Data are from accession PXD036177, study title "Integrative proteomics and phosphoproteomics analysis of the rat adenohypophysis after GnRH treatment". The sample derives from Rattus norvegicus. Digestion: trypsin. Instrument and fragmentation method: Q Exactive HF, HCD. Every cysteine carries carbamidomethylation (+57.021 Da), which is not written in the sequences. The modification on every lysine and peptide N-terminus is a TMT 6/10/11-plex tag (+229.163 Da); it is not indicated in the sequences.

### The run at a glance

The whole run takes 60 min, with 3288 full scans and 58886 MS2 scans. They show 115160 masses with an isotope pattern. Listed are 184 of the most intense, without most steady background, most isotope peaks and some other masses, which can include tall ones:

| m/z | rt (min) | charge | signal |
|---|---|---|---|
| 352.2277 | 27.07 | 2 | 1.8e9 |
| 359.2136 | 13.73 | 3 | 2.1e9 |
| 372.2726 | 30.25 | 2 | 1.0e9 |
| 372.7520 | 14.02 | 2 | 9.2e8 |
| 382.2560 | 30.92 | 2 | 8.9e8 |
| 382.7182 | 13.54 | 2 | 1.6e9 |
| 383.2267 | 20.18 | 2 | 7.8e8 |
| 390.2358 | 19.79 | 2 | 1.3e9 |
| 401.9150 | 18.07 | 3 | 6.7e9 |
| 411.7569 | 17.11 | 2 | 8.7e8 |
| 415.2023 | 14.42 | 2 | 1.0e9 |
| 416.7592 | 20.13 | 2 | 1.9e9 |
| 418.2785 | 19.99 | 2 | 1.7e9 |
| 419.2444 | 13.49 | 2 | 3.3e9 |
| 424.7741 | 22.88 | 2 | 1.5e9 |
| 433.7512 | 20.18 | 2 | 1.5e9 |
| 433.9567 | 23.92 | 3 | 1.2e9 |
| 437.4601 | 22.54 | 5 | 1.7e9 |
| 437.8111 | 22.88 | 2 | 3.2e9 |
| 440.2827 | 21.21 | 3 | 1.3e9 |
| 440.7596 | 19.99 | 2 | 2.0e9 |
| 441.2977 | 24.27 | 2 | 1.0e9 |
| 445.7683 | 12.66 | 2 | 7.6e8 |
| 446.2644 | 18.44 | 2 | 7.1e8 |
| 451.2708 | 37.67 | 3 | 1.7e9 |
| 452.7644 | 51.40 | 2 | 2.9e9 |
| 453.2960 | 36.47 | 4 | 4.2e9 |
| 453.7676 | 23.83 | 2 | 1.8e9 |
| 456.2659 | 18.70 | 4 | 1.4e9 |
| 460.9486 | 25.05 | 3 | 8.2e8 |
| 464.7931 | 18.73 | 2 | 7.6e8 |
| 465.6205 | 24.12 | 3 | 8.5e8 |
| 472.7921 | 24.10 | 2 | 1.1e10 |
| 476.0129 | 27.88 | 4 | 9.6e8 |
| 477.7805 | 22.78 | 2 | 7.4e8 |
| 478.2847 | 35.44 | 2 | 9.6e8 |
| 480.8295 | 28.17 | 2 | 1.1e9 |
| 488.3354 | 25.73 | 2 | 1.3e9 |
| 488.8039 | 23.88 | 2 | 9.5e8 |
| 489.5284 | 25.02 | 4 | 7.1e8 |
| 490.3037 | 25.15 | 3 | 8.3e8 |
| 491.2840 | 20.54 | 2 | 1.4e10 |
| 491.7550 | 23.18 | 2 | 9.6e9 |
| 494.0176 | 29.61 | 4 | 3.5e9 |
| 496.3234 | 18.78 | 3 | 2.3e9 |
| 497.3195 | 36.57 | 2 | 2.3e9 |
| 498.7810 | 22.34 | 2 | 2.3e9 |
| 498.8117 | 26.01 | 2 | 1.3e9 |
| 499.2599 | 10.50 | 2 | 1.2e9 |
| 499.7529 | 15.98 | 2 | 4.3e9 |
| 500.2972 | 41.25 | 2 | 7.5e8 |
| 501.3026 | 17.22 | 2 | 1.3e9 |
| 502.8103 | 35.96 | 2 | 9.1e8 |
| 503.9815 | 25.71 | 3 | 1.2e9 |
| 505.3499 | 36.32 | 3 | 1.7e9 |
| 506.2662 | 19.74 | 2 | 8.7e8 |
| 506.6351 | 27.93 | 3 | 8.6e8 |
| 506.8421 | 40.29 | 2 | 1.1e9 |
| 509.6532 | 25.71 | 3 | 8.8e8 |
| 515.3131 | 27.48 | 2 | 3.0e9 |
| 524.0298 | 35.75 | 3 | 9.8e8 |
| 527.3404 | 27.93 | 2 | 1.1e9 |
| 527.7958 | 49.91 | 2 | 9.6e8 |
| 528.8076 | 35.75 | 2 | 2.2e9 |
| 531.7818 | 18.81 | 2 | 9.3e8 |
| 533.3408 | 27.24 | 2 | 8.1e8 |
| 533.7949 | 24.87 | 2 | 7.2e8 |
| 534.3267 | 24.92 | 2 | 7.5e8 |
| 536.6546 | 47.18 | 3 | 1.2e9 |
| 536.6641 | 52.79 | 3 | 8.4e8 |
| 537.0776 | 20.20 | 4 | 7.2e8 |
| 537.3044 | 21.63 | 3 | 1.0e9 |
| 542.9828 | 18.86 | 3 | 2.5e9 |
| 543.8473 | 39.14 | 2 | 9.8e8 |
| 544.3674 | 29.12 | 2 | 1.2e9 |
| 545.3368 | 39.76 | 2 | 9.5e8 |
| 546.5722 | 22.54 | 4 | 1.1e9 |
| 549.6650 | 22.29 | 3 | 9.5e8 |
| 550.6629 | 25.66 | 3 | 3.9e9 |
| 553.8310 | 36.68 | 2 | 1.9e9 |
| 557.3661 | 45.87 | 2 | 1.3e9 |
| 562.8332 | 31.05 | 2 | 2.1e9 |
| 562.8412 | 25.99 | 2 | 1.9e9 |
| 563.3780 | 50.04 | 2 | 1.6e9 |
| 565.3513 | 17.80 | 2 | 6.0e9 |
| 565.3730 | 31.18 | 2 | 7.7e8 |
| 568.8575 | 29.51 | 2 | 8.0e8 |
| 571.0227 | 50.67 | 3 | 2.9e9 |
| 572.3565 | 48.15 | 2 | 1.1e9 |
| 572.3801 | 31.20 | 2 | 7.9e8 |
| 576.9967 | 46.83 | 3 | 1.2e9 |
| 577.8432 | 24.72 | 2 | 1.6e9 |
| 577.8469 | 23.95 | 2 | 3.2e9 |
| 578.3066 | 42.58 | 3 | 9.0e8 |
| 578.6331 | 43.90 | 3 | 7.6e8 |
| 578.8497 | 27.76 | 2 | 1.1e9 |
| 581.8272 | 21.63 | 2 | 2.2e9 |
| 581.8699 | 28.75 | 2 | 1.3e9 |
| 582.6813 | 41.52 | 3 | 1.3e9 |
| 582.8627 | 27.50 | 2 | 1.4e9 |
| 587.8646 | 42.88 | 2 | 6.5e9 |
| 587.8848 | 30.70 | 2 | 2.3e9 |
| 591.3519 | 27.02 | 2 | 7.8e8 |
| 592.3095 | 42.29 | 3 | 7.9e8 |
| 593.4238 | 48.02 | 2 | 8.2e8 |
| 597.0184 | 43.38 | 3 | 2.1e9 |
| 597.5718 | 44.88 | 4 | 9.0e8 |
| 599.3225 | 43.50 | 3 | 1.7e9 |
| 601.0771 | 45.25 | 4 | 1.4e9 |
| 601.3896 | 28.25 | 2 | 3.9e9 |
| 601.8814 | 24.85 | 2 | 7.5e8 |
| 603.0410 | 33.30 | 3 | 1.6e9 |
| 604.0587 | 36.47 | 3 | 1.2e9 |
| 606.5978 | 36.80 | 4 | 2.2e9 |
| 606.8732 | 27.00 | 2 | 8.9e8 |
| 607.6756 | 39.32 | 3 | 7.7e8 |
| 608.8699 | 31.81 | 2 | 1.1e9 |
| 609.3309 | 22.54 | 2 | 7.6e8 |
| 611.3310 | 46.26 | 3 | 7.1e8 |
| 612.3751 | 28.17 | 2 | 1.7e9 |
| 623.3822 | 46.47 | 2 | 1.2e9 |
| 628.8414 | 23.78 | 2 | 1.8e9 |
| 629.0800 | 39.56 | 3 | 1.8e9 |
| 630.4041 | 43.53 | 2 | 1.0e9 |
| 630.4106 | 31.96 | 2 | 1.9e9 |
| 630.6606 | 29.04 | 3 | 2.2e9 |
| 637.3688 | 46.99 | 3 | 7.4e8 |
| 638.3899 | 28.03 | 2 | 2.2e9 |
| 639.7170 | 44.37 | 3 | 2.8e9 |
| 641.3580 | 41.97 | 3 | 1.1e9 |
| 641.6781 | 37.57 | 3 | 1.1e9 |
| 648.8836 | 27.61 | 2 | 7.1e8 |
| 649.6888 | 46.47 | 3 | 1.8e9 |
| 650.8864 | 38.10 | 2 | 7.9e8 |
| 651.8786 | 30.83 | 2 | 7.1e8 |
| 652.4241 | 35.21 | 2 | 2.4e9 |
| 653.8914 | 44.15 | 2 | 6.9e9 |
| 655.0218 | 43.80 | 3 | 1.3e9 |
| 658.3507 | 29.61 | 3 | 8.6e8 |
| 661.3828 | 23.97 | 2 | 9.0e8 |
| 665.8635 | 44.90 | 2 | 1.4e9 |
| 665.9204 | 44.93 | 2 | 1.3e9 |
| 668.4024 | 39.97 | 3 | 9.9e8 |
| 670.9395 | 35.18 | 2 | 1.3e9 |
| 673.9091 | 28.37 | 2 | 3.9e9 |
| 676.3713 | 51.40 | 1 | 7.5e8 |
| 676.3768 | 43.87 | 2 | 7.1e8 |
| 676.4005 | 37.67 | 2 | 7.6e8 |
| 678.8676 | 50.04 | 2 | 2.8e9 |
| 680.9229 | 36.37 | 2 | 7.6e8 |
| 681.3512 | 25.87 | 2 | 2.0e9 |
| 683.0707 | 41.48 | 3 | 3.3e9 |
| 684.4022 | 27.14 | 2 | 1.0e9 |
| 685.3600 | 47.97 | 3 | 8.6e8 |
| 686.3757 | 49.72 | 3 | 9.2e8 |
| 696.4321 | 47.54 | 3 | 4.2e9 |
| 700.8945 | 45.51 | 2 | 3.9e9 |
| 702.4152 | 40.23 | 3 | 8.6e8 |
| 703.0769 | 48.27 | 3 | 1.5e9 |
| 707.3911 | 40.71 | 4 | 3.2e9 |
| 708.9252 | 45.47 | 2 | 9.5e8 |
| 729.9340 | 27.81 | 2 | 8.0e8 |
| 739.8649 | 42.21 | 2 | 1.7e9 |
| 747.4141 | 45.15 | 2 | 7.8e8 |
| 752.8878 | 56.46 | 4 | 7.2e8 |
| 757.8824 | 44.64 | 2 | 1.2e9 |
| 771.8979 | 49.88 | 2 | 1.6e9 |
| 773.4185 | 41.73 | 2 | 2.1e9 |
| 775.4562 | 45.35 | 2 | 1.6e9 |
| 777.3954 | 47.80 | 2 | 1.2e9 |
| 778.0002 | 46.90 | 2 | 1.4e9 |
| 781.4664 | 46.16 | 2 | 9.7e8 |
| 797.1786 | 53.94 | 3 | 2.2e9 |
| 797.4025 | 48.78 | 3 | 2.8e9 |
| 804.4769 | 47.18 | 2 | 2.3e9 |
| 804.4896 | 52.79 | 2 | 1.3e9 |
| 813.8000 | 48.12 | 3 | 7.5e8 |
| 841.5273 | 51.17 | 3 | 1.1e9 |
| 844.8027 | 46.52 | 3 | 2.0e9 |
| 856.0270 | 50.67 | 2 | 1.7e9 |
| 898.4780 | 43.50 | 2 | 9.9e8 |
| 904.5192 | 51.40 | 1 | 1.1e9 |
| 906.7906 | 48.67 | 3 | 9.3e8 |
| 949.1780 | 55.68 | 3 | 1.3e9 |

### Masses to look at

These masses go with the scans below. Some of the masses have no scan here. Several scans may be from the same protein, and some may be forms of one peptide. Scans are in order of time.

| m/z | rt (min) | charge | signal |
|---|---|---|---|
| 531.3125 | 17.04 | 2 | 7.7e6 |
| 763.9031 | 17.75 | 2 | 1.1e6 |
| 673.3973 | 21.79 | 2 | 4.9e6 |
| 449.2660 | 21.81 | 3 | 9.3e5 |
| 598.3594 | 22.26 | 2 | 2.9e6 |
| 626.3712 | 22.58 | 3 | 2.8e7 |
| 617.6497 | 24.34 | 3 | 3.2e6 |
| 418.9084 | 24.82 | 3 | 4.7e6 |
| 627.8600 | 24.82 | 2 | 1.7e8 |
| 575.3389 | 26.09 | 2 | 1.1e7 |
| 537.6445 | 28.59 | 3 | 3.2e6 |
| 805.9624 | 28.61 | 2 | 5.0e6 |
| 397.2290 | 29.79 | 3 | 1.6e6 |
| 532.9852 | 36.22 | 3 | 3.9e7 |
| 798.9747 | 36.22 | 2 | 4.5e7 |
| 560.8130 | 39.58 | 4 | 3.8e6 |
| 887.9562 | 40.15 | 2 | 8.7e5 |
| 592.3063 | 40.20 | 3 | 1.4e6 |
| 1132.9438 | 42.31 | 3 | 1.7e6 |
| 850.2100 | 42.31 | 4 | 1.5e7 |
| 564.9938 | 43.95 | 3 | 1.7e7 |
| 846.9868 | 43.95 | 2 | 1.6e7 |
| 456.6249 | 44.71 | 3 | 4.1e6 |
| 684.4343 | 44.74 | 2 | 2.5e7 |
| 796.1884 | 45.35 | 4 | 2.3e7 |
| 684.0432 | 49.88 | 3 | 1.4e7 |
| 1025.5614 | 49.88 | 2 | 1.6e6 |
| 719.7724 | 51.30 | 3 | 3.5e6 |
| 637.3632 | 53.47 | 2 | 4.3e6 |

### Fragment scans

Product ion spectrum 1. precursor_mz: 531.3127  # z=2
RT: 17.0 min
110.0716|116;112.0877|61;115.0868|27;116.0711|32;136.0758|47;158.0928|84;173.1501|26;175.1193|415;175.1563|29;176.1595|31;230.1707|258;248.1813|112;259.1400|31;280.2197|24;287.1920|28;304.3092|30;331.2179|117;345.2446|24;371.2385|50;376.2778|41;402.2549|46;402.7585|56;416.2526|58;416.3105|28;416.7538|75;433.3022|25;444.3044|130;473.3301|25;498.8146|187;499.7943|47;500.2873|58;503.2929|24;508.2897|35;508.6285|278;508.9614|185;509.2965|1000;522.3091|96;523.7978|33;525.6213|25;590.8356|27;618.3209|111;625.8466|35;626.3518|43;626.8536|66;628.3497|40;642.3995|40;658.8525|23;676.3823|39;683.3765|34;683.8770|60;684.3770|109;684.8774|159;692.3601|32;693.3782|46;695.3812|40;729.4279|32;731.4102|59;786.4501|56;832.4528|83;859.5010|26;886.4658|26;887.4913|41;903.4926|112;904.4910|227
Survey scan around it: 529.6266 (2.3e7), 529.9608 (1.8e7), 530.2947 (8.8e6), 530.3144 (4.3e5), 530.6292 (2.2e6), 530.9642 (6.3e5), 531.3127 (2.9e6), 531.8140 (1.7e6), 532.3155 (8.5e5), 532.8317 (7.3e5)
Fragment assignments: {"175.12": "y1+", "618.32": "y6+", "731.41": "y7+", "331.22": "b1+", "444.30": "b2+", "642.40": "b4+", "729.43": "b5+", "786.45": "b6+", "887.49": "b7+", "158.09": "y1-NH3+", "259.14": "y2-NH3+", "416.31": "a2+", "522.31": "prec-H2O++", "112.09": "imm. R-NH3", "230.17": "cleaved tag"}
Candidate peptides:
- TLPTSGTR, 0.75

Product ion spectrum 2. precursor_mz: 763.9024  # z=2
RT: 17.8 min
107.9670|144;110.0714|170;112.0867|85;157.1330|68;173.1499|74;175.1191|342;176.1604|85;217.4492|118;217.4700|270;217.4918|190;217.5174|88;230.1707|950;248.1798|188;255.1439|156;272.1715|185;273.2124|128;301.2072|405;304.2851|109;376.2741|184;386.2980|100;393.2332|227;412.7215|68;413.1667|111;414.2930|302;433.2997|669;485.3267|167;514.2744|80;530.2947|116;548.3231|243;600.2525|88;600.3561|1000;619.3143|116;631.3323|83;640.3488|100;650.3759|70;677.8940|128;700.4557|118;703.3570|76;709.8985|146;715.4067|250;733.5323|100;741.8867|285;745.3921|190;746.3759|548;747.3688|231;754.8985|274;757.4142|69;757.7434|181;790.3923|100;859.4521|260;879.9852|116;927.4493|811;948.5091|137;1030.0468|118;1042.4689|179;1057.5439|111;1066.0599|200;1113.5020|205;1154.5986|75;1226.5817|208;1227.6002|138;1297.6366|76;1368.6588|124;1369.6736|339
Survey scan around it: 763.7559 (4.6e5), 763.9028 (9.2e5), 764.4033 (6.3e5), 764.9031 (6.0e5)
Fragment assignments: {"175.12": "y1+", "272.17": "y2+", "703.36": "y6+", "790.39": "y7+", "927.45": "y8+", "1042.47": "y9+", "1113.50": "y10+", "1226.58": "y11+", "301.21": "b1+", "414.29": "b2+", "485.33": "b3+", "600.36": "b4+", "412.72": "b6++", "1154.60": "b9+", "255.14": "y2-NH3+", "619.31": "b10-H2O++", "273.21": "a1+", "386.30": "a2+", "754.90": "prec-H2O++", "110.07": "imm. H", "112.09": "imm. R-NH3", "230.17": "cleaved tag"}
Candidate peptides:
- ALADHSMAQTPR, 0.99

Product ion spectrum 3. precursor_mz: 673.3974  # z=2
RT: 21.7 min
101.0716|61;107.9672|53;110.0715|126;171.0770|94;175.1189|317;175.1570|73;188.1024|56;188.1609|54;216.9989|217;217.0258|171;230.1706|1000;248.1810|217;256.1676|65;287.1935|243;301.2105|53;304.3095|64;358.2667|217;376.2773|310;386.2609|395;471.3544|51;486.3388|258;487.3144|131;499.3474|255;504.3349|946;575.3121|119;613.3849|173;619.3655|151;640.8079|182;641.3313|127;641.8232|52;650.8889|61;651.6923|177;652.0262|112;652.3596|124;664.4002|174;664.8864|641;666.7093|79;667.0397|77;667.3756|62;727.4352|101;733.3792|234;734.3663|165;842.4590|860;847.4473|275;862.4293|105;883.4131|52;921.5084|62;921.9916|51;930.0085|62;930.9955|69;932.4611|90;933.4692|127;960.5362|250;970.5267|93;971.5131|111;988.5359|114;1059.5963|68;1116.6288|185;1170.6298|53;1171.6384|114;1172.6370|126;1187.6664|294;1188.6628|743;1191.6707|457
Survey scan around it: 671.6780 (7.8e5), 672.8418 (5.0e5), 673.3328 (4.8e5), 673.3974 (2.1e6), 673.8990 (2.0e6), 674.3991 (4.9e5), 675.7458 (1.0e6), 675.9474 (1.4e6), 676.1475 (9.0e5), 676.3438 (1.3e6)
Fragment assignments: {"376.28": "y1+", "504.33": "y2+", "619.37": "y3+", "847.45": "y5+", "960.54": "y6+", "1059.60": "y7+", "287.19": "b1+", "386.26": "b2+", "499.35": "b3+", "613.38": "b4+", "727.44": "b5+", "842.46": "b6+", "970.53": "b7+", "487.31": "y2-NH3+", "358.27": "a2+", "471.35": "a3+", "664.40": "prec-H2O++", "664.89": "prec-NH3++", "101.07": "imm. Q", "230.17": "cleaved tag"}
Candidate peptides:
- GVLNNDQK, 0.99

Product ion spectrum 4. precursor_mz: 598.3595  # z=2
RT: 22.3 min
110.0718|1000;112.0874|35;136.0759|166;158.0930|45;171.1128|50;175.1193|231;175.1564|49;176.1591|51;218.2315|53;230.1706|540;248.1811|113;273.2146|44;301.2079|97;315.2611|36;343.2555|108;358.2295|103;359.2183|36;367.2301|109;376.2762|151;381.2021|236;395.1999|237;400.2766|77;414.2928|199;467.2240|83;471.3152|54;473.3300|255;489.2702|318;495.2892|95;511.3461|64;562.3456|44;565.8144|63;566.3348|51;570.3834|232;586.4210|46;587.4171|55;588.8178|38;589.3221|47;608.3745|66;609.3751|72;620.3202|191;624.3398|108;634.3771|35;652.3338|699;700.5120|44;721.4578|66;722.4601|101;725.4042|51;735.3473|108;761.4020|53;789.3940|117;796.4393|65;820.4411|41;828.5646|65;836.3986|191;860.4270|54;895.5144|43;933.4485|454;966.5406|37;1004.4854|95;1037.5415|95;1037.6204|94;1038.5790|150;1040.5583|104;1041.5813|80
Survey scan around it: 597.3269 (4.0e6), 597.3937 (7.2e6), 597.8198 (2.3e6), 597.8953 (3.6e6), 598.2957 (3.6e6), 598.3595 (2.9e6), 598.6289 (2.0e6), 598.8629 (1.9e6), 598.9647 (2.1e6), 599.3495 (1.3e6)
Fragment assignments: {"376.28": "y1+", "562.35": "y3+", "725.40": "y4+", "796.44": "y5+", "895.51": "y6+", "301.21": "b1+", "400.28": "b2+", "471.32": "b3+", "634.38": "b4+", "820.44": "b6+", "273.21": "a1+", "136.08": "imm. Y", "230.17": "cleaved tag"}
Candidate peptides:
- AVAYGEK, 0.90
Likely co-fragmented peptide: QMYHAPTDCATIR/3 at m/z 598.30, with y1+ 175.12, b2+ 489.27, y5+ 620.32, b3+ 652.33, y6+ 735.35, b4+ 789.39, y7+ 836.40, b5+ 860.43, y8+ 933.45, y9+ 1004.49

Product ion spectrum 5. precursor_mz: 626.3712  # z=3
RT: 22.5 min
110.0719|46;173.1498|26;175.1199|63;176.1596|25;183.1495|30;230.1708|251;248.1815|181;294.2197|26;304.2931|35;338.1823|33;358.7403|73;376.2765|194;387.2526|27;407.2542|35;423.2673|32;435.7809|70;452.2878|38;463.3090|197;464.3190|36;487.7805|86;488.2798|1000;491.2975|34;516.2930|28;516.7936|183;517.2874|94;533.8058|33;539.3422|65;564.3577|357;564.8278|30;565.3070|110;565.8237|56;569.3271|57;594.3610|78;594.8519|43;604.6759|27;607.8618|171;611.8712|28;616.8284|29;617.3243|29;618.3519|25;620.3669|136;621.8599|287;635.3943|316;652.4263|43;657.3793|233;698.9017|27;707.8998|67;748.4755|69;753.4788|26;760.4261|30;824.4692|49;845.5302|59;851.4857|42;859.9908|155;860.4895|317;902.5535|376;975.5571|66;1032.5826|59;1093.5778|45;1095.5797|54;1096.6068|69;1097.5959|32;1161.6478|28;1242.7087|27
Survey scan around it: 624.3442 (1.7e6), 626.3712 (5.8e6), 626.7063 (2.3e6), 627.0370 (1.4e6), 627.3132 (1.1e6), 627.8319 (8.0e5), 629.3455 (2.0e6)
Fragment assignments: {"376.28": "y1+", "463.31": "y2+", "564.36": "y3+", "635.39": "y4+", "748.48": "y5+", "845.53": "y6+", "423.27": "y6++", "902.55": "y7+", "1161.65": "y10+", "294.22": "b1++", "358.74": "b2++", "387.25": "b3++", "975.56": "b5+", "488.28": "b5++", "1032.58": "b6+", "516.79": "b6++", "565.31": "b7++", "1242.71": "b8+", "621.86": "b8++", "657.38": "b9++", "707.90": "b10++", "698.90": "b10-H2O++", "620.37": "prec-H2O+++", "230.17": "cleaved tag"}
Candidate peptides:
- KEGSDGPLATSK, 0.99

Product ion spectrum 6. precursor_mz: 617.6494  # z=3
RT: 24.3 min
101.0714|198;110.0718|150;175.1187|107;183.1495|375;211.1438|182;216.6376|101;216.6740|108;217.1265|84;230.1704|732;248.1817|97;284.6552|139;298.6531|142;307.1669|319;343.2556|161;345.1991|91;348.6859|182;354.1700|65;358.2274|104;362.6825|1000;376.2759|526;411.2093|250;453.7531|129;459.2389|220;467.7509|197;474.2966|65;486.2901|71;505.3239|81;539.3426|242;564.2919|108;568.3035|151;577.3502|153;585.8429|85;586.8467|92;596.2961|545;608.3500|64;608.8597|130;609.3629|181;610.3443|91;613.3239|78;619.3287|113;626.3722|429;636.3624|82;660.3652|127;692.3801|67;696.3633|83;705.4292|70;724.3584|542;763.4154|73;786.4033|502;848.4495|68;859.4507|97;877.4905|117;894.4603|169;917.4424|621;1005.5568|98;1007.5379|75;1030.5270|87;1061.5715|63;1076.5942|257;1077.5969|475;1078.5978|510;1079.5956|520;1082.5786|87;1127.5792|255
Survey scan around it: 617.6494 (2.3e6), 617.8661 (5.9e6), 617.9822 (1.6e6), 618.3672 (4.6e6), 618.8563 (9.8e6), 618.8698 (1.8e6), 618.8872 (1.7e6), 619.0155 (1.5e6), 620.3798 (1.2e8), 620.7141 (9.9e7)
Fragment assignments: {"376.28": "y1+", "539.34": "y2+", "626.37": "y3+", "786.40": "y4+", "917.44": "y5+", "1030.53": "y6+", "1127.58": "y7+", "564.29": "y7++", "345.20": "b1+", "459.24": "b2+", "596.30": "b3+", "298.65": "b3++", "724.36": "b4+", "362.68": "b4++", "411.21": "b5++", "467.75": "b6++", "354.17": "b4-NH3++", "568.30": "a3+", "696.36": "a4+", "183.15": "int. PI-CO", "211.14": "int. PI", "101.07": "imm. Q", "110.07": "imm. H", "230.17": "cleaved tag"}
Candidate peptides:
- DNHQPIMCSYK, 0.99

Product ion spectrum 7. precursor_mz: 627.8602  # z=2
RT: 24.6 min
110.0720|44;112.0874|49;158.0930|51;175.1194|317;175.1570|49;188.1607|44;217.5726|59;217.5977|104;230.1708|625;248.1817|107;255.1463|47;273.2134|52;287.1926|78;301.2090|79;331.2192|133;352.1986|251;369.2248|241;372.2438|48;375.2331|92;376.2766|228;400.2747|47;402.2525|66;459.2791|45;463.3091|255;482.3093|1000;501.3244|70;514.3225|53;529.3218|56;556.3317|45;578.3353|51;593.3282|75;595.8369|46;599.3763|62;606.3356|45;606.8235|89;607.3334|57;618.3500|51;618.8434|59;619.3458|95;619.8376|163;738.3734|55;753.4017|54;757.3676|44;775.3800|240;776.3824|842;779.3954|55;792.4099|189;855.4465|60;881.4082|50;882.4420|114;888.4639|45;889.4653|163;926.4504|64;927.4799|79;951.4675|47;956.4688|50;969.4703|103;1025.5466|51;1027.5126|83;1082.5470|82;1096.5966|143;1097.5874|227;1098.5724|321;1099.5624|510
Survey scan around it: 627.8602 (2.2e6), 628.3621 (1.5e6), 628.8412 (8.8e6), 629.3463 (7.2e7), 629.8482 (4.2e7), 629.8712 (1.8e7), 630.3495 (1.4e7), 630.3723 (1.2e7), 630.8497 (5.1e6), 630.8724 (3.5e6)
Fragment assignments: {"376.28": "y1+", "463.31": "y2+", "578.34": "y3+", "855.45": "y5+", "287.19": "b1+", "400.27": "b2+", "514.32": "b3+", "792.41": "b5+", "775.38": "b5-NH3+", "619.35": "prec-NH3++", "230.17": "cleaved tag"}
Candidate peptides:
- GLNYDSK, 0.95

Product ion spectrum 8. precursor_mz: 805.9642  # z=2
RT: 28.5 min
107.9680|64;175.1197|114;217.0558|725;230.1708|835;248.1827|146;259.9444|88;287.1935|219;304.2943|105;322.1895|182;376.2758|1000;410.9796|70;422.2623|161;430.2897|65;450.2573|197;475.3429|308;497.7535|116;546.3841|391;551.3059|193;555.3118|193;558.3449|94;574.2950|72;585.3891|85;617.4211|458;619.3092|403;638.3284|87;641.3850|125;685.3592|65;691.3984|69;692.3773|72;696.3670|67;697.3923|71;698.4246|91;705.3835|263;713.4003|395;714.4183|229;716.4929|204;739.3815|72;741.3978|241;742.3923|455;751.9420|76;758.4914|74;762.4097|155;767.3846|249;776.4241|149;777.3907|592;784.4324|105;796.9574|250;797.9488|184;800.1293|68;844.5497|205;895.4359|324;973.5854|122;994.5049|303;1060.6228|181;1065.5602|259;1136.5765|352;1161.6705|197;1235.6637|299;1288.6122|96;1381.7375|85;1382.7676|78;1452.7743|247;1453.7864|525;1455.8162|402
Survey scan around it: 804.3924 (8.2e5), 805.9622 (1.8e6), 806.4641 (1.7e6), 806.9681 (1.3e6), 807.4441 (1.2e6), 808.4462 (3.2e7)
Fragment assignments: {"376.28": "y1+", "475.34": "y2+", "546.38": "y3+", "617.42": "y4+", "716.49": "y5+", "844.55": "y6+", "973.59": "y7+", "1060.62": "y8+", "1161.67": "y9+", "287.19": "b1+", "450.26": "b2+", "551.31": "b3+", "638.33": "b4+", "767.38": "b5+", "895.44": "b6+", "994.50": "b7+", "1065.56": "b8+", "1136.58": "b9+", "1235.66": "b10+", "422.26": "a2+", "739.38": "a5+", "796.96": "prec-H2O++", "230.17": "cleaved tag"}
Candidate peptides:
- GYTSEQVAAVK, 0.99

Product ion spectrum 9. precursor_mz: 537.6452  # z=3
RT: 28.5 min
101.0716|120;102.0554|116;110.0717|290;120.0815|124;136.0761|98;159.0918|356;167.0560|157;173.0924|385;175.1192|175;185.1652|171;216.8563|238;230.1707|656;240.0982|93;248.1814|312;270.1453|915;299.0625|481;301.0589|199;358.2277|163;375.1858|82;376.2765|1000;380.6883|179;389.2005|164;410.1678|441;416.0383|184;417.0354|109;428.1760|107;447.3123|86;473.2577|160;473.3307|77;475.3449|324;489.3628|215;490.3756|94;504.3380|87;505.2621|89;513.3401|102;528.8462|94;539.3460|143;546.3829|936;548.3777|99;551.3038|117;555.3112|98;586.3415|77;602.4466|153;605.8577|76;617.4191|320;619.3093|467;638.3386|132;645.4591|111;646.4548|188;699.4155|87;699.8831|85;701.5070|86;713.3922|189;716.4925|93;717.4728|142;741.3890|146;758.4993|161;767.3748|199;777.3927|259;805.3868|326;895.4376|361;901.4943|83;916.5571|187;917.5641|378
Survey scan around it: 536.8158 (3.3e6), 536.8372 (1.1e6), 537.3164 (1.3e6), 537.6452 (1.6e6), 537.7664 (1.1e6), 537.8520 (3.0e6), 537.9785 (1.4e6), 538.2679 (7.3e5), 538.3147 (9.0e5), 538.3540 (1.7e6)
The same neutral mass as scan 8, at another charge and at about the same time. Recurring here: that scan's b4+, b5+, b6+, y1+, y2+, y3+, y4+ and y5+.
Fragment assignments: {"376.28": "y1+", "475.34": "y2+", "546.38": "y3+", "617.42": "y4+", "716.49": "y5+", "551.30": "b3+", "638.34": "b4+", "767.37": "b5+", "895.44": "b6+", "101.07": "imm. Q", "102.06": "imm. E", "136.08": "imm. Y", "230.17": "cleaved tag"}
Candidate peptides:
- GYTSEQVAAVK, 0.99

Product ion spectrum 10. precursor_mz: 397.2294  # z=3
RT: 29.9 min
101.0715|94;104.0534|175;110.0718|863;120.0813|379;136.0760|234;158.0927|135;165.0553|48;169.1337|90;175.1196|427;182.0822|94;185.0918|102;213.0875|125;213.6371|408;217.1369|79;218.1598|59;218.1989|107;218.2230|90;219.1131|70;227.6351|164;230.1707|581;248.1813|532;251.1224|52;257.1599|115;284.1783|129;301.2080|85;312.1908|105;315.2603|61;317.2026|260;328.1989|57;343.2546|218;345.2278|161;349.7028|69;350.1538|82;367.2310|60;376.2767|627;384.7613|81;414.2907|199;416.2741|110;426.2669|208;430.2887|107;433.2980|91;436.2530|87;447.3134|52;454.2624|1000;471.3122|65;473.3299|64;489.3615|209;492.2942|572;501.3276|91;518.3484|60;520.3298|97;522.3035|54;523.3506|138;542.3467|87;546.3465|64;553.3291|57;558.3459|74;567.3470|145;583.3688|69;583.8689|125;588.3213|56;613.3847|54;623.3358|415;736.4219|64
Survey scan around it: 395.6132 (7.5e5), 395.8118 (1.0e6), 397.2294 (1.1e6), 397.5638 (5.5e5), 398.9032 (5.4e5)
Fragment assignments: {"175.12": "y1+", "345.23": "y3+", "492.29": "y4+", "623.34": "y5+", "736.42": "y6+", "317.20": "b1+", "454.26": "b2+", "227.64": "b2++", "567.35": "b3+", "284.18": "b3++", "158.09": "y1-NH3+", "257.16": "y2-NH3+", "328.20": "y3-NH3+", "436.25": "b2-H2O+", "426.27": "a2+", "219.11": "int. FA", "350.15": "int. MFA", "104.05": "imm. M", "110.07": "imm. H", "120.08": "imm. F", "230.17": "cleaved tag"}
Candidate peptides:
- SHLMFAVR, 0.99

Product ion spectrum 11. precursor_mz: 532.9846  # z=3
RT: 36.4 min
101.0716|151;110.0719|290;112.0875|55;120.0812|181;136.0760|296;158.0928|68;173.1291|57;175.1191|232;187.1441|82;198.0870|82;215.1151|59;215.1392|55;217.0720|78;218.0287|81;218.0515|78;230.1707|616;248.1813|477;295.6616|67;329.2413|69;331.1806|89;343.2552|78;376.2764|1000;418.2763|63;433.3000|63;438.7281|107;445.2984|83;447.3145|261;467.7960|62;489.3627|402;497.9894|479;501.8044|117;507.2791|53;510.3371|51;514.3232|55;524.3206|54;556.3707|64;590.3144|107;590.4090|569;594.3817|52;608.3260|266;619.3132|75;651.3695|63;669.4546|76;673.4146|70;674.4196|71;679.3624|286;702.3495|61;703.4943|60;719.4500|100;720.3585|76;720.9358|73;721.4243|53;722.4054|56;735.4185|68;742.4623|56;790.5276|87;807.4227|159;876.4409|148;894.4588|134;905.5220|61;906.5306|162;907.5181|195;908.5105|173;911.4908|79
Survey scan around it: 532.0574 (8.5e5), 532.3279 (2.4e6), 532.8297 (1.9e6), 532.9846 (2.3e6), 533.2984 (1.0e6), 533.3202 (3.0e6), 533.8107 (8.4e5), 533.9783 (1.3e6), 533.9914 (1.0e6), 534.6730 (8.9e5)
Fragment assignments: {"376.28": "y1+", "489.36": "y2+", "590.41": "y3+", "703.49": "y4+", "790.53": "y5+", "507.28": "b3+", "608.33": "b4+", "679.36": "b5+", "807.42": "b6+", "894.46": "b7+", "590.31": "b4-H2O+", "876.44": "b7-H2O+", "651.37": "a5+", "101.07": "imm. Q", "136.08": "imm. Y", "230.17": "cleaved tag"}
Candidate peptides:
- YGGTAQSLTLK, 0.99

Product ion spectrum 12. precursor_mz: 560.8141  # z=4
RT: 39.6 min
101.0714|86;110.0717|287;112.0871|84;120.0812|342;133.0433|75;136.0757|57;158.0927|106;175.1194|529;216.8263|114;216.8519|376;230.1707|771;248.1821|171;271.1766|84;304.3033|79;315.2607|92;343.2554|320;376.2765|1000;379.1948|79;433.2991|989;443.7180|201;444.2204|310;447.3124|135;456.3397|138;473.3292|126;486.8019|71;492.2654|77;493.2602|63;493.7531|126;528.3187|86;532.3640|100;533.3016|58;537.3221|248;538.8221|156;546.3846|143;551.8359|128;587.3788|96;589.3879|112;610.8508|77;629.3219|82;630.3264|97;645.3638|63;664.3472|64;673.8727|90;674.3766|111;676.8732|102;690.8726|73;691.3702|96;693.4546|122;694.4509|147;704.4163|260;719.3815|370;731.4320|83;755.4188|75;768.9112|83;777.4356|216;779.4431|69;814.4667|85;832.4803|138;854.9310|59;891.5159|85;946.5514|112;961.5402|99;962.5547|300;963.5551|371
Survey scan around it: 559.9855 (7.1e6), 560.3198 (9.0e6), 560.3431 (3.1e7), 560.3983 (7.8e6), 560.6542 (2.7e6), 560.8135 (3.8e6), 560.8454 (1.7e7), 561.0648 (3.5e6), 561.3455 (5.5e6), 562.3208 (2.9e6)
Fragment assignments: {"376.28": "y1+", "433.30": "y2+", "532.36": "y3+", "589.39": "y4+", "704.42": "y5+", "486.80": "b6++", "537.32": "b7++", "610.85": "b8++", "690.87": "b9++", "719.38": "b10++", "768.91": "b11++", "854.93": "b13++", "528.32": "b7-H2O++", "101.07": "imm. Q", "112.09": "imm. R-NH3", "120.08": "imm. F", "133.04": "imm. C(cam)", "136.08": "imm. Y", "230.17": "cleaved tag", "691.37": "b9++ 13C"}
Candidate peptides:
- QRPYVVTFCGVN(deam)GVGK, 0.90

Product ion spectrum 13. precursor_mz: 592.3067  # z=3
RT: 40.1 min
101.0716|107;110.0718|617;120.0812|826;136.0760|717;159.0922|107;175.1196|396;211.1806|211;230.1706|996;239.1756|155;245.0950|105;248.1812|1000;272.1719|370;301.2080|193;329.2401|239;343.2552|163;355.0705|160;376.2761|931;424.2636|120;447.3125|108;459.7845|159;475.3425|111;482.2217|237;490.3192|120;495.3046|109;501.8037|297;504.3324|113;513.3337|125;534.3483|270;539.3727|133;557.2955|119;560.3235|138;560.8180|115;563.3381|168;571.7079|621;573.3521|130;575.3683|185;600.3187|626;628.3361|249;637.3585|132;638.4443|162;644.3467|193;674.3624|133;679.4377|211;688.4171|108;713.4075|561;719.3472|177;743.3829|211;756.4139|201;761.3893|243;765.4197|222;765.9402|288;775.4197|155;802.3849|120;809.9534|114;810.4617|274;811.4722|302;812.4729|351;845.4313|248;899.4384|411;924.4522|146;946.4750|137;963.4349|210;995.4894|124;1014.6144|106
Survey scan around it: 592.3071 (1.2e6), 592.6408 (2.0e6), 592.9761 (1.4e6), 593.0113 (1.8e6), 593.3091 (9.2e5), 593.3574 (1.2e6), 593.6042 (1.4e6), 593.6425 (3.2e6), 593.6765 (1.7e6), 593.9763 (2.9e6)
Fragment assignments: {"175.12": "y1+", "719.35": "y6+", "963.43": "y8+", "482.22": "y8++", "301.21": "b1+", "600.32": "b4+", "713.41": "b5+", "812.47": "b6+", "802.38": "y7-CH4SO+", "899.44": "y8-CH4SO+", "159.09": "imm. W", "230.17": "cleaved tag"}
Candidate peptides:
- ASPDLVPM(ox)GEWTAR, 0.90

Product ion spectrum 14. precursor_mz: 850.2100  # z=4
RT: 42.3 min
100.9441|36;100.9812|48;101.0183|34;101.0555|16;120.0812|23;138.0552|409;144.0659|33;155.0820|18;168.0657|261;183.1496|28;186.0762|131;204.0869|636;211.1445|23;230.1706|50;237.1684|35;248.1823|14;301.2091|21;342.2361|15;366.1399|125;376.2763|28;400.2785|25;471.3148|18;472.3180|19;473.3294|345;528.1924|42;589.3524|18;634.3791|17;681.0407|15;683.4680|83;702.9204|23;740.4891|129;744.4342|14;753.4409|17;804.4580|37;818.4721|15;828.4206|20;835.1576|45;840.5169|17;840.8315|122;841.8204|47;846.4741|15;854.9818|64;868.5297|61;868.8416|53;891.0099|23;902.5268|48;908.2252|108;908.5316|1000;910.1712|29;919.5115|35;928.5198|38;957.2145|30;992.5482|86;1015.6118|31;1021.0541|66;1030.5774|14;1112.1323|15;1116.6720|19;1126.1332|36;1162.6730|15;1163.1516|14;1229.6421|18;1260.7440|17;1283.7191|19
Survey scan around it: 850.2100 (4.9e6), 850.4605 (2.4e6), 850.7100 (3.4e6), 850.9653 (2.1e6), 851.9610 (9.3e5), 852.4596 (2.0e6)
Fragment assignments: {"376.28": "y1+", "473.33": "y2+", "237.17": "y2++", "683.47": "y4+", "342.24": "y4++", "740.49": "y5+", "868.53": "y6+", "1015.61": "y7+", "1116.67": "y8+", "301.21": "b1+", "400.28": "b2+", "471.31": "b3+", "634.38": "b4+", "589.35": "b7++", "702.92": "b9++", "753.44": "b10++", "891.01": "b12++", "919.51": "b13++", "744.43": "b10-H2O++", "818.47": "b11-NH3++", "138.06": "ox HexNAc fragment", "144.07": "ox HexNAc fragment", "168.07": "ox HexNAc-2H2O", "186.08": "ox HexNAc-H2O", "204.09": "ox HexNAc", "366.14": "ox HexHexNAc", "528.19": "ox Hex2HexNAc", "840.83": "Y0+++", "908.53": "Y1+++", "957.21": "Y1+Fuc+++", "1260.74": "Y0++", "155.08": "int. GP", "183.15": "int. PL-CO", "211.14": "int. PL", "120.08": "imm. F", "230.17": "cleaved tag"}
Candidate peptides:
- AVAYGEKN(HexNAc2Hex2Fuc1)LTFQGPLPK at M+1, 0.90

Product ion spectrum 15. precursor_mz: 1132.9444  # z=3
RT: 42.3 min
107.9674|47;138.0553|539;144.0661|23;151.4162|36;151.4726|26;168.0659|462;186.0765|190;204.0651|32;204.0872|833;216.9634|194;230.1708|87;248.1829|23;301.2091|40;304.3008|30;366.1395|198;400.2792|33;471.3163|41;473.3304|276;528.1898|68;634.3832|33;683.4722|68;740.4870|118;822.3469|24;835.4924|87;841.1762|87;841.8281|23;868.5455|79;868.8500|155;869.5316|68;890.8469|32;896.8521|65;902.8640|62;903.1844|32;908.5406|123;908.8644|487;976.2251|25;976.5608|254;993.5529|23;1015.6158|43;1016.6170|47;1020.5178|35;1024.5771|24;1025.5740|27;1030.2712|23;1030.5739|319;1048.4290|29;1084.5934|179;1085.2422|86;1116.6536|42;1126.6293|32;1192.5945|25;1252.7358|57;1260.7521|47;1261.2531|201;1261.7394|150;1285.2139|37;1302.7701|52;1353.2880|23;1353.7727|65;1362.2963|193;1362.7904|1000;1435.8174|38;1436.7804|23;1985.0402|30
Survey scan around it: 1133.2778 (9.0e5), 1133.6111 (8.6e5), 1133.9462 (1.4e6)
Fragment assignments: {"473.33": "y2+", "683.47": "y4+", "740.49": "y5+", "868.55": "y6+", "1015.62": "y7+", "1116.65": "y8+", "1025.57": "y14++", "301.21": "b1+", "400.28": "b2+", "471.32": "b3+", "634.38": "b4+", "1024.58": "b15++", "138.06": "ox HexNAc fragment", "144.07": "ox HexNAc fragment", "168.07": "ox HexNAc-2H2O", "186.08": "ox HexNAc-H2O", "204.09": "ox HexNAc", "366.14": "ox HexHexNAc", "528.19": "ox Hex2HexNAc", "908.54": "Y1+++", "976.23": "Y2+++", "1260.75": "Y0++", "1362.30": "Y1++", "230.17": "cleaved tag", "1016.62": "y7+ 13C"}
Candidate peptides:
- AVAYGEKNLTFQGPLPK with an N-glycan of about 876 Da, composition not settled, 0.90

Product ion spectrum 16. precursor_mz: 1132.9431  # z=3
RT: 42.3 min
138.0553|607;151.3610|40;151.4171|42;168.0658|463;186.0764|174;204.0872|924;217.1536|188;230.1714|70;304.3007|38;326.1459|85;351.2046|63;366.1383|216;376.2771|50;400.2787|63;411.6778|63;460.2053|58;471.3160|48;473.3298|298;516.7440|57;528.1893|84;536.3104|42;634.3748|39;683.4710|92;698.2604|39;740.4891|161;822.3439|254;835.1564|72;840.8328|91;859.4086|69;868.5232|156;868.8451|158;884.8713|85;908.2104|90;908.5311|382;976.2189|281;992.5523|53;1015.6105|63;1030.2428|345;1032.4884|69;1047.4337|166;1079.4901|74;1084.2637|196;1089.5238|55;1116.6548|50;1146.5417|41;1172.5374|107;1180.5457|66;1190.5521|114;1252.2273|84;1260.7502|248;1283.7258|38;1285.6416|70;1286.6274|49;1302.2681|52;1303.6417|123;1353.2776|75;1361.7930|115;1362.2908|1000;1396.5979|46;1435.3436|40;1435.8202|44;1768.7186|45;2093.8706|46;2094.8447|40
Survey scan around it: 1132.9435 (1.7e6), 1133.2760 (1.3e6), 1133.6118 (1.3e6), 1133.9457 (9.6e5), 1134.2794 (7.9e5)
Fragment assignments: {"376.28": "y1+", "473.33": "y2+", "683.47": "y4+", "740.49": "y5+", "1015.61": "y7+", "1116.65": "y8+", "400.28": "b2+", "471.32": "b3+", "634.37": "b4+", "138.06": "ox HexNAc fragment", "168.07": "ox HexNAc-2H2O", "186.08": "ox HexNAc-H2O", "204.09": "ox HexNAc", "366.14": "ox HexHexNAc", "528.19": "ox Hex2HexNAc", "840.83": "Y0+++", "908.53": "Y1+++", "976.22": "Y2+++", "1030.24": "Y3+++", "1084.26": "Y4+++", "1260.75": "Y0++", "1362.29": "Y1++", "230.17": "cleaved tag"}
Candidate peptides:
- AVAYGEKNLTFQGPLPK with an N-glycan of about 876 Da, composition not settled, 0.90

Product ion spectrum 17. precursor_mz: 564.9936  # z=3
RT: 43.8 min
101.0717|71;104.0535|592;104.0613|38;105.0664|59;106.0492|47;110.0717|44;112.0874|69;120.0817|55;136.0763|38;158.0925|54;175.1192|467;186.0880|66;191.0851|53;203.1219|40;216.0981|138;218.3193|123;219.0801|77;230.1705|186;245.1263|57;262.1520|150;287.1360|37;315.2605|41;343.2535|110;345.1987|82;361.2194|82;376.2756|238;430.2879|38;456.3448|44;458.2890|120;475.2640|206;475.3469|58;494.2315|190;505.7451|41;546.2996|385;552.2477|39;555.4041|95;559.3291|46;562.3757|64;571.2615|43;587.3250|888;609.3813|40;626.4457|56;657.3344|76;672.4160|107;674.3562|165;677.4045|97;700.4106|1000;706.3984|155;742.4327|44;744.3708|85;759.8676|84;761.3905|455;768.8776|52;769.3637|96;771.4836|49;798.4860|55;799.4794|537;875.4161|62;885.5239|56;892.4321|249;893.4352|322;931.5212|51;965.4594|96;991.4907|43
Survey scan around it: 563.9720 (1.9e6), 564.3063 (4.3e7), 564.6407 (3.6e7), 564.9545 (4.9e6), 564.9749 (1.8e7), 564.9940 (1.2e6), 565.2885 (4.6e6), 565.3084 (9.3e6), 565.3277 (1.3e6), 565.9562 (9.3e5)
Fragment assignments: {"376.28": "y1+", "475.35": "y2+", "562.38": "y3+", "677.40": "y4+", "505.75": "y7++", "343.25": "b1+", "456.34": "b2+", "555.40": "b3+", "626.45": "b4+", "798.49": "b6+", "885.52": "b7+", "315.26": "a1+", "104.05": "imm. M", "230.17": "cleaved tag"}
Candidate peptides:
- ILVAGDSMDSVK, 0.99

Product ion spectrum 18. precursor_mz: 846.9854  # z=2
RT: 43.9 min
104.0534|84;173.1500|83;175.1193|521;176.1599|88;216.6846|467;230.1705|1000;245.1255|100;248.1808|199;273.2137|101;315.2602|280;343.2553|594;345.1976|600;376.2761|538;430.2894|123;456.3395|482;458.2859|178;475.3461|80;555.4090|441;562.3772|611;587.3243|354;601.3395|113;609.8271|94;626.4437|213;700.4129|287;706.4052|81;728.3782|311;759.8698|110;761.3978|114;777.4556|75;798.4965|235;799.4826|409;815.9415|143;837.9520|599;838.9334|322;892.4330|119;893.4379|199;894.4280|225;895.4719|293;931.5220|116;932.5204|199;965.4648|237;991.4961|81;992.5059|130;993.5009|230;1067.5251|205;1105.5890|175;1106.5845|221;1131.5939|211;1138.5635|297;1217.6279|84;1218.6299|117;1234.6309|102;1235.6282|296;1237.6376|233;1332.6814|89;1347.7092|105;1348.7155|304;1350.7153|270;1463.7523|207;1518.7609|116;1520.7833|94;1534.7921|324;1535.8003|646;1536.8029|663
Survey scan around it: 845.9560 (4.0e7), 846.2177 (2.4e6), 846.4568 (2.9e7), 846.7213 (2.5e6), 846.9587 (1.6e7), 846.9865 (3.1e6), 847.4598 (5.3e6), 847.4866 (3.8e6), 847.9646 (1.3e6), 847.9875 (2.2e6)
Same neutral mass as scan 17, at another charge and at about the same time. Recurring here: that scan's b1+, b2+, b3+, b4+, b6+, y1+, y2+ and y3+.
Fragment assignments: {"376.28": "y1+", "475.35": "y2+", "562.38": "y3+", "895.47": "y6+", "1067.53": "y8+", "1138.56": "y9+", "1237.64": "y10+", "1350.72": "y11+", "343.26": "b1+", "456.34": "b2+", "555.41": "b3+", "626.44": "b4+", "798.50": "b6+", "1131.59": "b9+", "1218.63": "b10+", "315.26": "a1+", "104.05": "imm. M", "230.17": "cleaved tag"}
Candidate peptides:
- ILVAGDSMDSVK, 0.99

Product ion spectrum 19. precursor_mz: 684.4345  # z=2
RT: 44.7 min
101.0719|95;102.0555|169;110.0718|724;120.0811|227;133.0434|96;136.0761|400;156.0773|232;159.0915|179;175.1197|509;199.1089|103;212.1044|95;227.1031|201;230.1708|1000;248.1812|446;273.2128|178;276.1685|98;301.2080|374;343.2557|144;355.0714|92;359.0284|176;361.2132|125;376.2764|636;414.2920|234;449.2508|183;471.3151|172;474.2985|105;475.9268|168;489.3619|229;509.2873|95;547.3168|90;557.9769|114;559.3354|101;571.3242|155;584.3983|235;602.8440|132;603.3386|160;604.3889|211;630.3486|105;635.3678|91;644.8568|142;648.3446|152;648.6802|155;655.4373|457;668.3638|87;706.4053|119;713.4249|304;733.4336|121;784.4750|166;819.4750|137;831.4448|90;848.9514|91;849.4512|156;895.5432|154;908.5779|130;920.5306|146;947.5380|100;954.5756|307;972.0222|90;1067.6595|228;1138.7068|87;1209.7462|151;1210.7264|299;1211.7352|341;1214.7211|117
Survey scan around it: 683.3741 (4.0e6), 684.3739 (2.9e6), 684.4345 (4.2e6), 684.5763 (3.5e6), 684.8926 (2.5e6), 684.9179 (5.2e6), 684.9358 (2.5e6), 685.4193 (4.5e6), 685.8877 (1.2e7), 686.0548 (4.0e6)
Fragment assignments: {"175.12": "y1+", "276.17": "y2+", "713.42": "y7+", "784.48": "y8+", "954.58": "y10+", "1067.66": "y11+", "301.21": "b1+", "414.29": "b2+", "471.32": "b3+", "584.40": "b4+", "655.44": "b5+", "908.58": "b8+", "273.21": "a1+", "230.17": "cleaved tag"}
Candidate peptides:
- ALGLAPGVLATR, 0.99

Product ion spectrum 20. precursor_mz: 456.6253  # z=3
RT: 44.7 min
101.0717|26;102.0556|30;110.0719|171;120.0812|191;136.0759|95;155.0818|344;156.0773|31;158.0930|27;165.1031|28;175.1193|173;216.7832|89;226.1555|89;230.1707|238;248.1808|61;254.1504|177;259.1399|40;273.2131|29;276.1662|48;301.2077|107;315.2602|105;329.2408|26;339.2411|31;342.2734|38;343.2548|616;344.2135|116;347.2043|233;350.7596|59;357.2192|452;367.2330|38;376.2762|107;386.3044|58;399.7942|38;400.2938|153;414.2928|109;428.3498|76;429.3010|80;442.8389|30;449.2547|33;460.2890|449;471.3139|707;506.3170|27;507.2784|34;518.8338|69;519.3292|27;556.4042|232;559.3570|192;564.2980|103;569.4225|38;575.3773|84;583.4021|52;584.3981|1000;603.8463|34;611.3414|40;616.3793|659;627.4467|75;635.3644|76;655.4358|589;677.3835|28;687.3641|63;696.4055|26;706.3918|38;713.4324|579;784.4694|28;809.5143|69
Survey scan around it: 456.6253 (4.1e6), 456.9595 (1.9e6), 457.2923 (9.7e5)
The same neutral mass as scan 19, in a different charge state and at about the same time. Shared peaks include scan 19's b2+, b3+, b4+, b5+, y1+, y2+, y7+ and y8+.
Fragment assignments: {"175.12": "y1+", "276.17": "y2+", "347.20": "y3+", "460.29": "y4+", "559.36": "y5+", "616.38": "y6+", "713.43": "y7+", "357.22": "y7++", "784.47": "y8+", "301.21": "b1+", "414.29": "b2+", "471.31": "b3+", "584.40": "b4+", "655.44": "b5+", "809.51": "b7+", "158.09": "y1-NH3+", "259.14": "y2-NH3+", "165.10": "y3-H2O++", "696.41": "y7-NH3+", "273.21": "a1+", "556.40": "a4+", "155.08": "int. PG", "254.15": "int. PGV", "367.23": "int. PGVL", "230.17": "cleaved tag"}
Candidate peptides:
- ALGLAPGVLATR, 0.99

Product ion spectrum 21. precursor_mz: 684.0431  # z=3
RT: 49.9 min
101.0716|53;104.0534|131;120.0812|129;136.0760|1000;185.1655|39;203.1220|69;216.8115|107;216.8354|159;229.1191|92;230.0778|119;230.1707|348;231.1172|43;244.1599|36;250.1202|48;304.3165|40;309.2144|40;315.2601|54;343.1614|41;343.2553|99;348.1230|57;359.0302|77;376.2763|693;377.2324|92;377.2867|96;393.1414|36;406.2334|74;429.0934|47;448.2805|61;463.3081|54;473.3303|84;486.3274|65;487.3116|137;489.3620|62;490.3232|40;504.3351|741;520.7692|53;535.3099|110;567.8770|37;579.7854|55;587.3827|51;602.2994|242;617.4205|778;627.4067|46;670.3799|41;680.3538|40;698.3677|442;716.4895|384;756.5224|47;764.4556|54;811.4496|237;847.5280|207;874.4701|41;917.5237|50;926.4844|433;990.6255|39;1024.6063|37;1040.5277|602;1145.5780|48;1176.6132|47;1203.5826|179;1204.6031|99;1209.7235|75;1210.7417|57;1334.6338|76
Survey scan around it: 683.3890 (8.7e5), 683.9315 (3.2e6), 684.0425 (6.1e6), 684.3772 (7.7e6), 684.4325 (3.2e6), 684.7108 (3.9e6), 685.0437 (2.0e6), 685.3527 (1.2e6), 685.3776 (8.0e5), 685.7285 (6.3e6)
Fragment assignments: {"376.28": "y1+", "504.34": "y2+", "617.42": "y3+", "309.21": "y3++", "716.49": "y4+", "847.53": "y5+", "448.28": "b2+", "535.31": "b3+", "698.37": "b4+", "811.45": "b5+", "926.48": "b6+", "1040.53": "b7+", "1203.58": "b8+", "1334.63": "b9+", "486.33": "y2-H2O+", "487.31": "y2-NH3+", "244.16": "y2-NH3++", "670.38": "a4+", "203.12": "int. MV-CO", "229.12": "int. ID", "230.08": "int. DN", "231.12": "int. MV", "343.16": "int. IDN", "393.14": "int. DNY", "101.07": "imm. Q", "104.05": "imm. M", "120.08": "imm. F", "136.08": "imm. Y", "230.17": "cleaved tag"}
Candidate peptides:
- FASYIDNYMVLQK, 0.99

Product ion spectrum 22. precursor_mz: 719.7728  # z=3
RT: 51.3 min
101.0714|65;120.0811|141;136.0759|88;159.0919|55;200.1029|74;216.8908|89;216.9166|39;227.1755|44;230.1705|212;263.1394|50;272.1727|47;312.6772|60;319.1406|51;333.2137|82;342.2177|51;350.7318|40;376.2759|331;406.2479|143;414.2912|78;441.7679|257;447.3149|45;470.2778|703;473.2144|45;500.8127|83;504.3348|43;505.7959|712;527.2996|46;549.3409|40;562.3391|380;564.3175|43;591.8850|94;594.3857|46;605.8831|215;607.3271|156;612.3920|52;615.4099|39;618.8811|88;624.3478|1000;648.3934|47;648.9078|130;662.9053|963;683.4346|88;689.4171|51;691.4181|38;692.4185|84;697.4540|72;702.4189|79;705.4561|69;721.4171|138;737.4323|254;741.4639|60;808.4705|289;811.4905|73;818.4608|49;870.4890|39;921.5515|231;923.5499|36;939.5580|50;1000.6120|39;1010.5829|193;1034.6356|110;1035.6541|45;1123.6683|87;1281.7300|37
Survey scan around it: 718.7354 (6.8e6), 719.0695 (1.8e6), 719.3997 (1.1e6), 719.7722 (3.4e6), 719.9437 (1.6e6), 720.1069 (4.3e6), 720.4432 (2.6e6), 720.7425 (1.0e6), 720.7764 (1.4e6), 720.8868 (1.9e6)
Fragment assignments: {"272.17": "y2+", "527.30": "y5+", "624.35": "y6+", "312.68": "y6++", "737.43": "y7+", "808.47": "y8+", "921.55": "y9+", "1034.64": "y10+", "414.29": "b2+", "612.39": "b4+", "683.43": "b5+", "811.49": "b6+", "939.56": "b8+", "1010.58": "b9+", "1123.67": "b10+", "607.33": "y6-NH3+", "594.39": "b4-H2O+", "200.10": "int. AGA", "101.07": "imm. Q", "230.17": "cleaved tag"}
Candidate peptides:
- ALPTAQAGALLLALPPASPR, 0.99

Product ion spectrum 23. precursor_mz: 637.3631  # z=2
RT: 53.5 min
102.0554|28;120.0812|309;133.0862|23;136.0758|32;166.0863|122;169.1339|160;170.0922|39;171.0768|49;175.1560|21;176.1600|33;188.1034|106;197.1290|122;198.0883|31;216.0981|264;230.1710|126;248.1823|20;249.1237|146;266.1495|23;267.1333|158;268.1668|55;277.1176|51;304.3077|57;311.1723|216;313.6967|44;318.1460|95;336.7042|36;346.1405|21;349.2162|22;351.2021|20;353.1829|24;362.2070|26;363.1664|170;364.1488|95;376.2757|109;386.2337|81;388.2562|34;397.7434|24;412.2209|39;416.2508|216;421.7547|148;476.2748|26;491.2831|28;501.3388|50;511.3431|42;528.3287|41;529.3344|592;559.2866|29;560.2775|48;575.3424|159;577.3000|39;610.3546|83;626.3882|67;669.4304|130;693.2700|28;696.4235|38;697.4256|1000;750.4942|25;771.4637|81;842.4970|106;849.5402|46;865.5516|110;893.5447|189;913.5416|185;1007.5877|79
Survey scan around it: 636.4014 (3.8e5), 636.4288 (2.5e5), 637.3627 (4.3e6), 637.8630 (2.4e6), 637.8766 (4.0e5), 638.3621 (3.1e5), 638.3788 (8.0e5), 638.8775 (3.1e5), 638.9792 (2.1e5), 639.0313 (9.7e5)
Fragment assignments: {"166.09": "y1+", "267.13": "y2+", "577.30": "y5+", "416.25": "b1+", "529.33": "b2+", "626.39": "b3+", "697.43": "b4+", "893.54": "b6+", "1007.59": "b7+", "249.12": "y2-H2O+", "363.17": "y3-H2O+", "364.15": "y3-NH3+", "559.29": "y5-H2O+", "560.28": "y5-NH3+", "388.26": "a1+", "501.34": "a2+", "669.43": "a4+", "865.55": "a6+", "169.13": "int. PV-CO", "188.10": "int. NT-CO", "197.13": "int. PV", "198.09": "int. NT-H2O", "216.10": "int. NT", "266.15": "int. PAP", "268.17": "int. APV", "311.17": "int. PVN", "412.22": "int. PVNT", "120.08": "imm. F", "230.17": "cleaved tag"}
Candidate peptides:
- WLPAPVNTF, 0.99

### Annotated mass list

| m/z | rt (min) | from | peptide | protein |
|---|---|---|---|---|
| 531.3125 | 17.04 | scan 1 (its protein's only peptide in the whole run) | TLPTSGTR (uncertain) | Farp2, if the peptide is right (rests on one peptide) |
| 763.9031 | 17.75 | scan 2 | ALADHSMAQTPR | Srpra |
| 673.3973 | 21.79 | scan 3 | GVLNNDQK | Thbs4 |
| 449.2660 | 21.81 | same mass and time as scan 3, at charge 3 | GVLNNDQK | Thbs4 |
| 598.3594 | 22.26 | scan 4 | AVAYGEK | Siae |
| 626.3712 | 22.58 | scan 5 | KEGSDGPLATSK | Srpra |
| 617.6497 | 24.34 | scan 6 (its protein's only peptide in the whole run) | DNHQPIMCSYK | Pitpnc1 (rests on one peptide) |
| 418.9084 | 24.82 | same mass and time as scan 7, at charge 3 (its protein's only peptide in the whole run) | GLNYDSK | C2h3orf33 (rests on one peptide) |
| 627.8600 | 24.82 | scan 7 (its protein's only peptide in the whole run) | GLNYDSK | C2h3orf33 (rests on one peptide) |
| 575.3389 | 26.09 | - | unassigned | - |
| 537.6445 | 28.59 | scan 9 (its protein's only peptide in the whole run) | GYTSEQVAAVK | Dnajb12 (rests on one peptide) |
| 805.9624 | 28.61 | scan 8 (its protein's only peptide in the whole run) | GYTSEQVAAVK | Dnajb12 (rests on one peptide) |
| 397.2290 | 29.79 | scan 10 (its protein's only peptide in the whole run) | SHLMFAVR | Tsc22d4 (rests on one peptide) |
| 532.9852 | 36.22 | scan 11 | YGGTAQSLTLK | Ap2a1 |
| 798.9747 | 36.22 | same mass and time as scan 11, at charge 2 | YGGTAQSLTLK | Ap2a1 |
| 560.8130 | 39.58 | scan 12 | QRPYVVTFCGVN(deam)GVGK | Srpra |
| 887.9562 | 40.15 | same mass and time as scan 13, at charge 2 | ASPDLVPM(ox)GEWTAR | Ap2a1 |
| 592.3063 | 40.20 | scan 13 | ASPDLVPM(ox)GEWTAR | Ap2a1 |
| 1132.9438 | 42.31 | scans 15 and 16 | AVAYGEKNLTFQGPLPK with an N-glycan of about 876 Da, composition not settled | Siae |
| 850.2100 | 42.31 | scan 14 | AVAYGEKN(HexNAc2Hex2Fuc1)LTFQGPLPK at M+1 | Siae |
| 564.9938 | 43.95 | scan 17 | ILVAGDSMDSVK | Ap2a1 |
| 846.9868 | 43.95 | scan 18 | ILVAGDSMDSVK | Ap2a1 |
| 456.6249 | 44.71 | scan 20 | ALGLAPGVLATR | Irgq |
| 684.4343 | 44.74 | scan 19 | ALGLAPGVLATR | Irgq |
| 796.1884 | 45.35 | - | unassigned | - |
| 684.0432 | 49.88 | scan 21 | FASYIDNYMVLQK | Siae |
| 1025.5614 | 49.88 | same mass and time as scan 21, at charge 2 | FASYIDNYMVLQK | Siae |
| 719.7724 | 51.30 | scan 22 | ALPTAQAGALLLALPPASPR | Irgq |
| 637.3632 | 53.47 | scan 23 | WLPAPVNTF | Siae |

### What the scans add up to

- Scans 2, 5 and 12: 3 peptides of Signal recognition particle receptor subunit alpha (Srpra, Q3KRC3). These scans cover residues 174-185, 414-429 and 567-578 of its 636 residues.
- Scans 4, 14, 15, 16, 21 and 23: 4 peptides of Sialate O-acetylesterase (Siae, P82450). These scans cover residues 28-40, 421-437 and 478-486 of its 542 residues.
- Scans 11, 13, 17 and 18: 3 peptides of AP-2 complex subunit alpha (Ap2a1, A0A8I6A4J2). These scans cover residues 189-200, 213-226 and 886-896 of its 1017 residues.
- Scans 19, 20 and 22: 2 peptides of Immunity-related GTPase Q (Irgq, A0ABK0M2S5). These scans cover residues 529-548 and 613-624 of its 703 residues.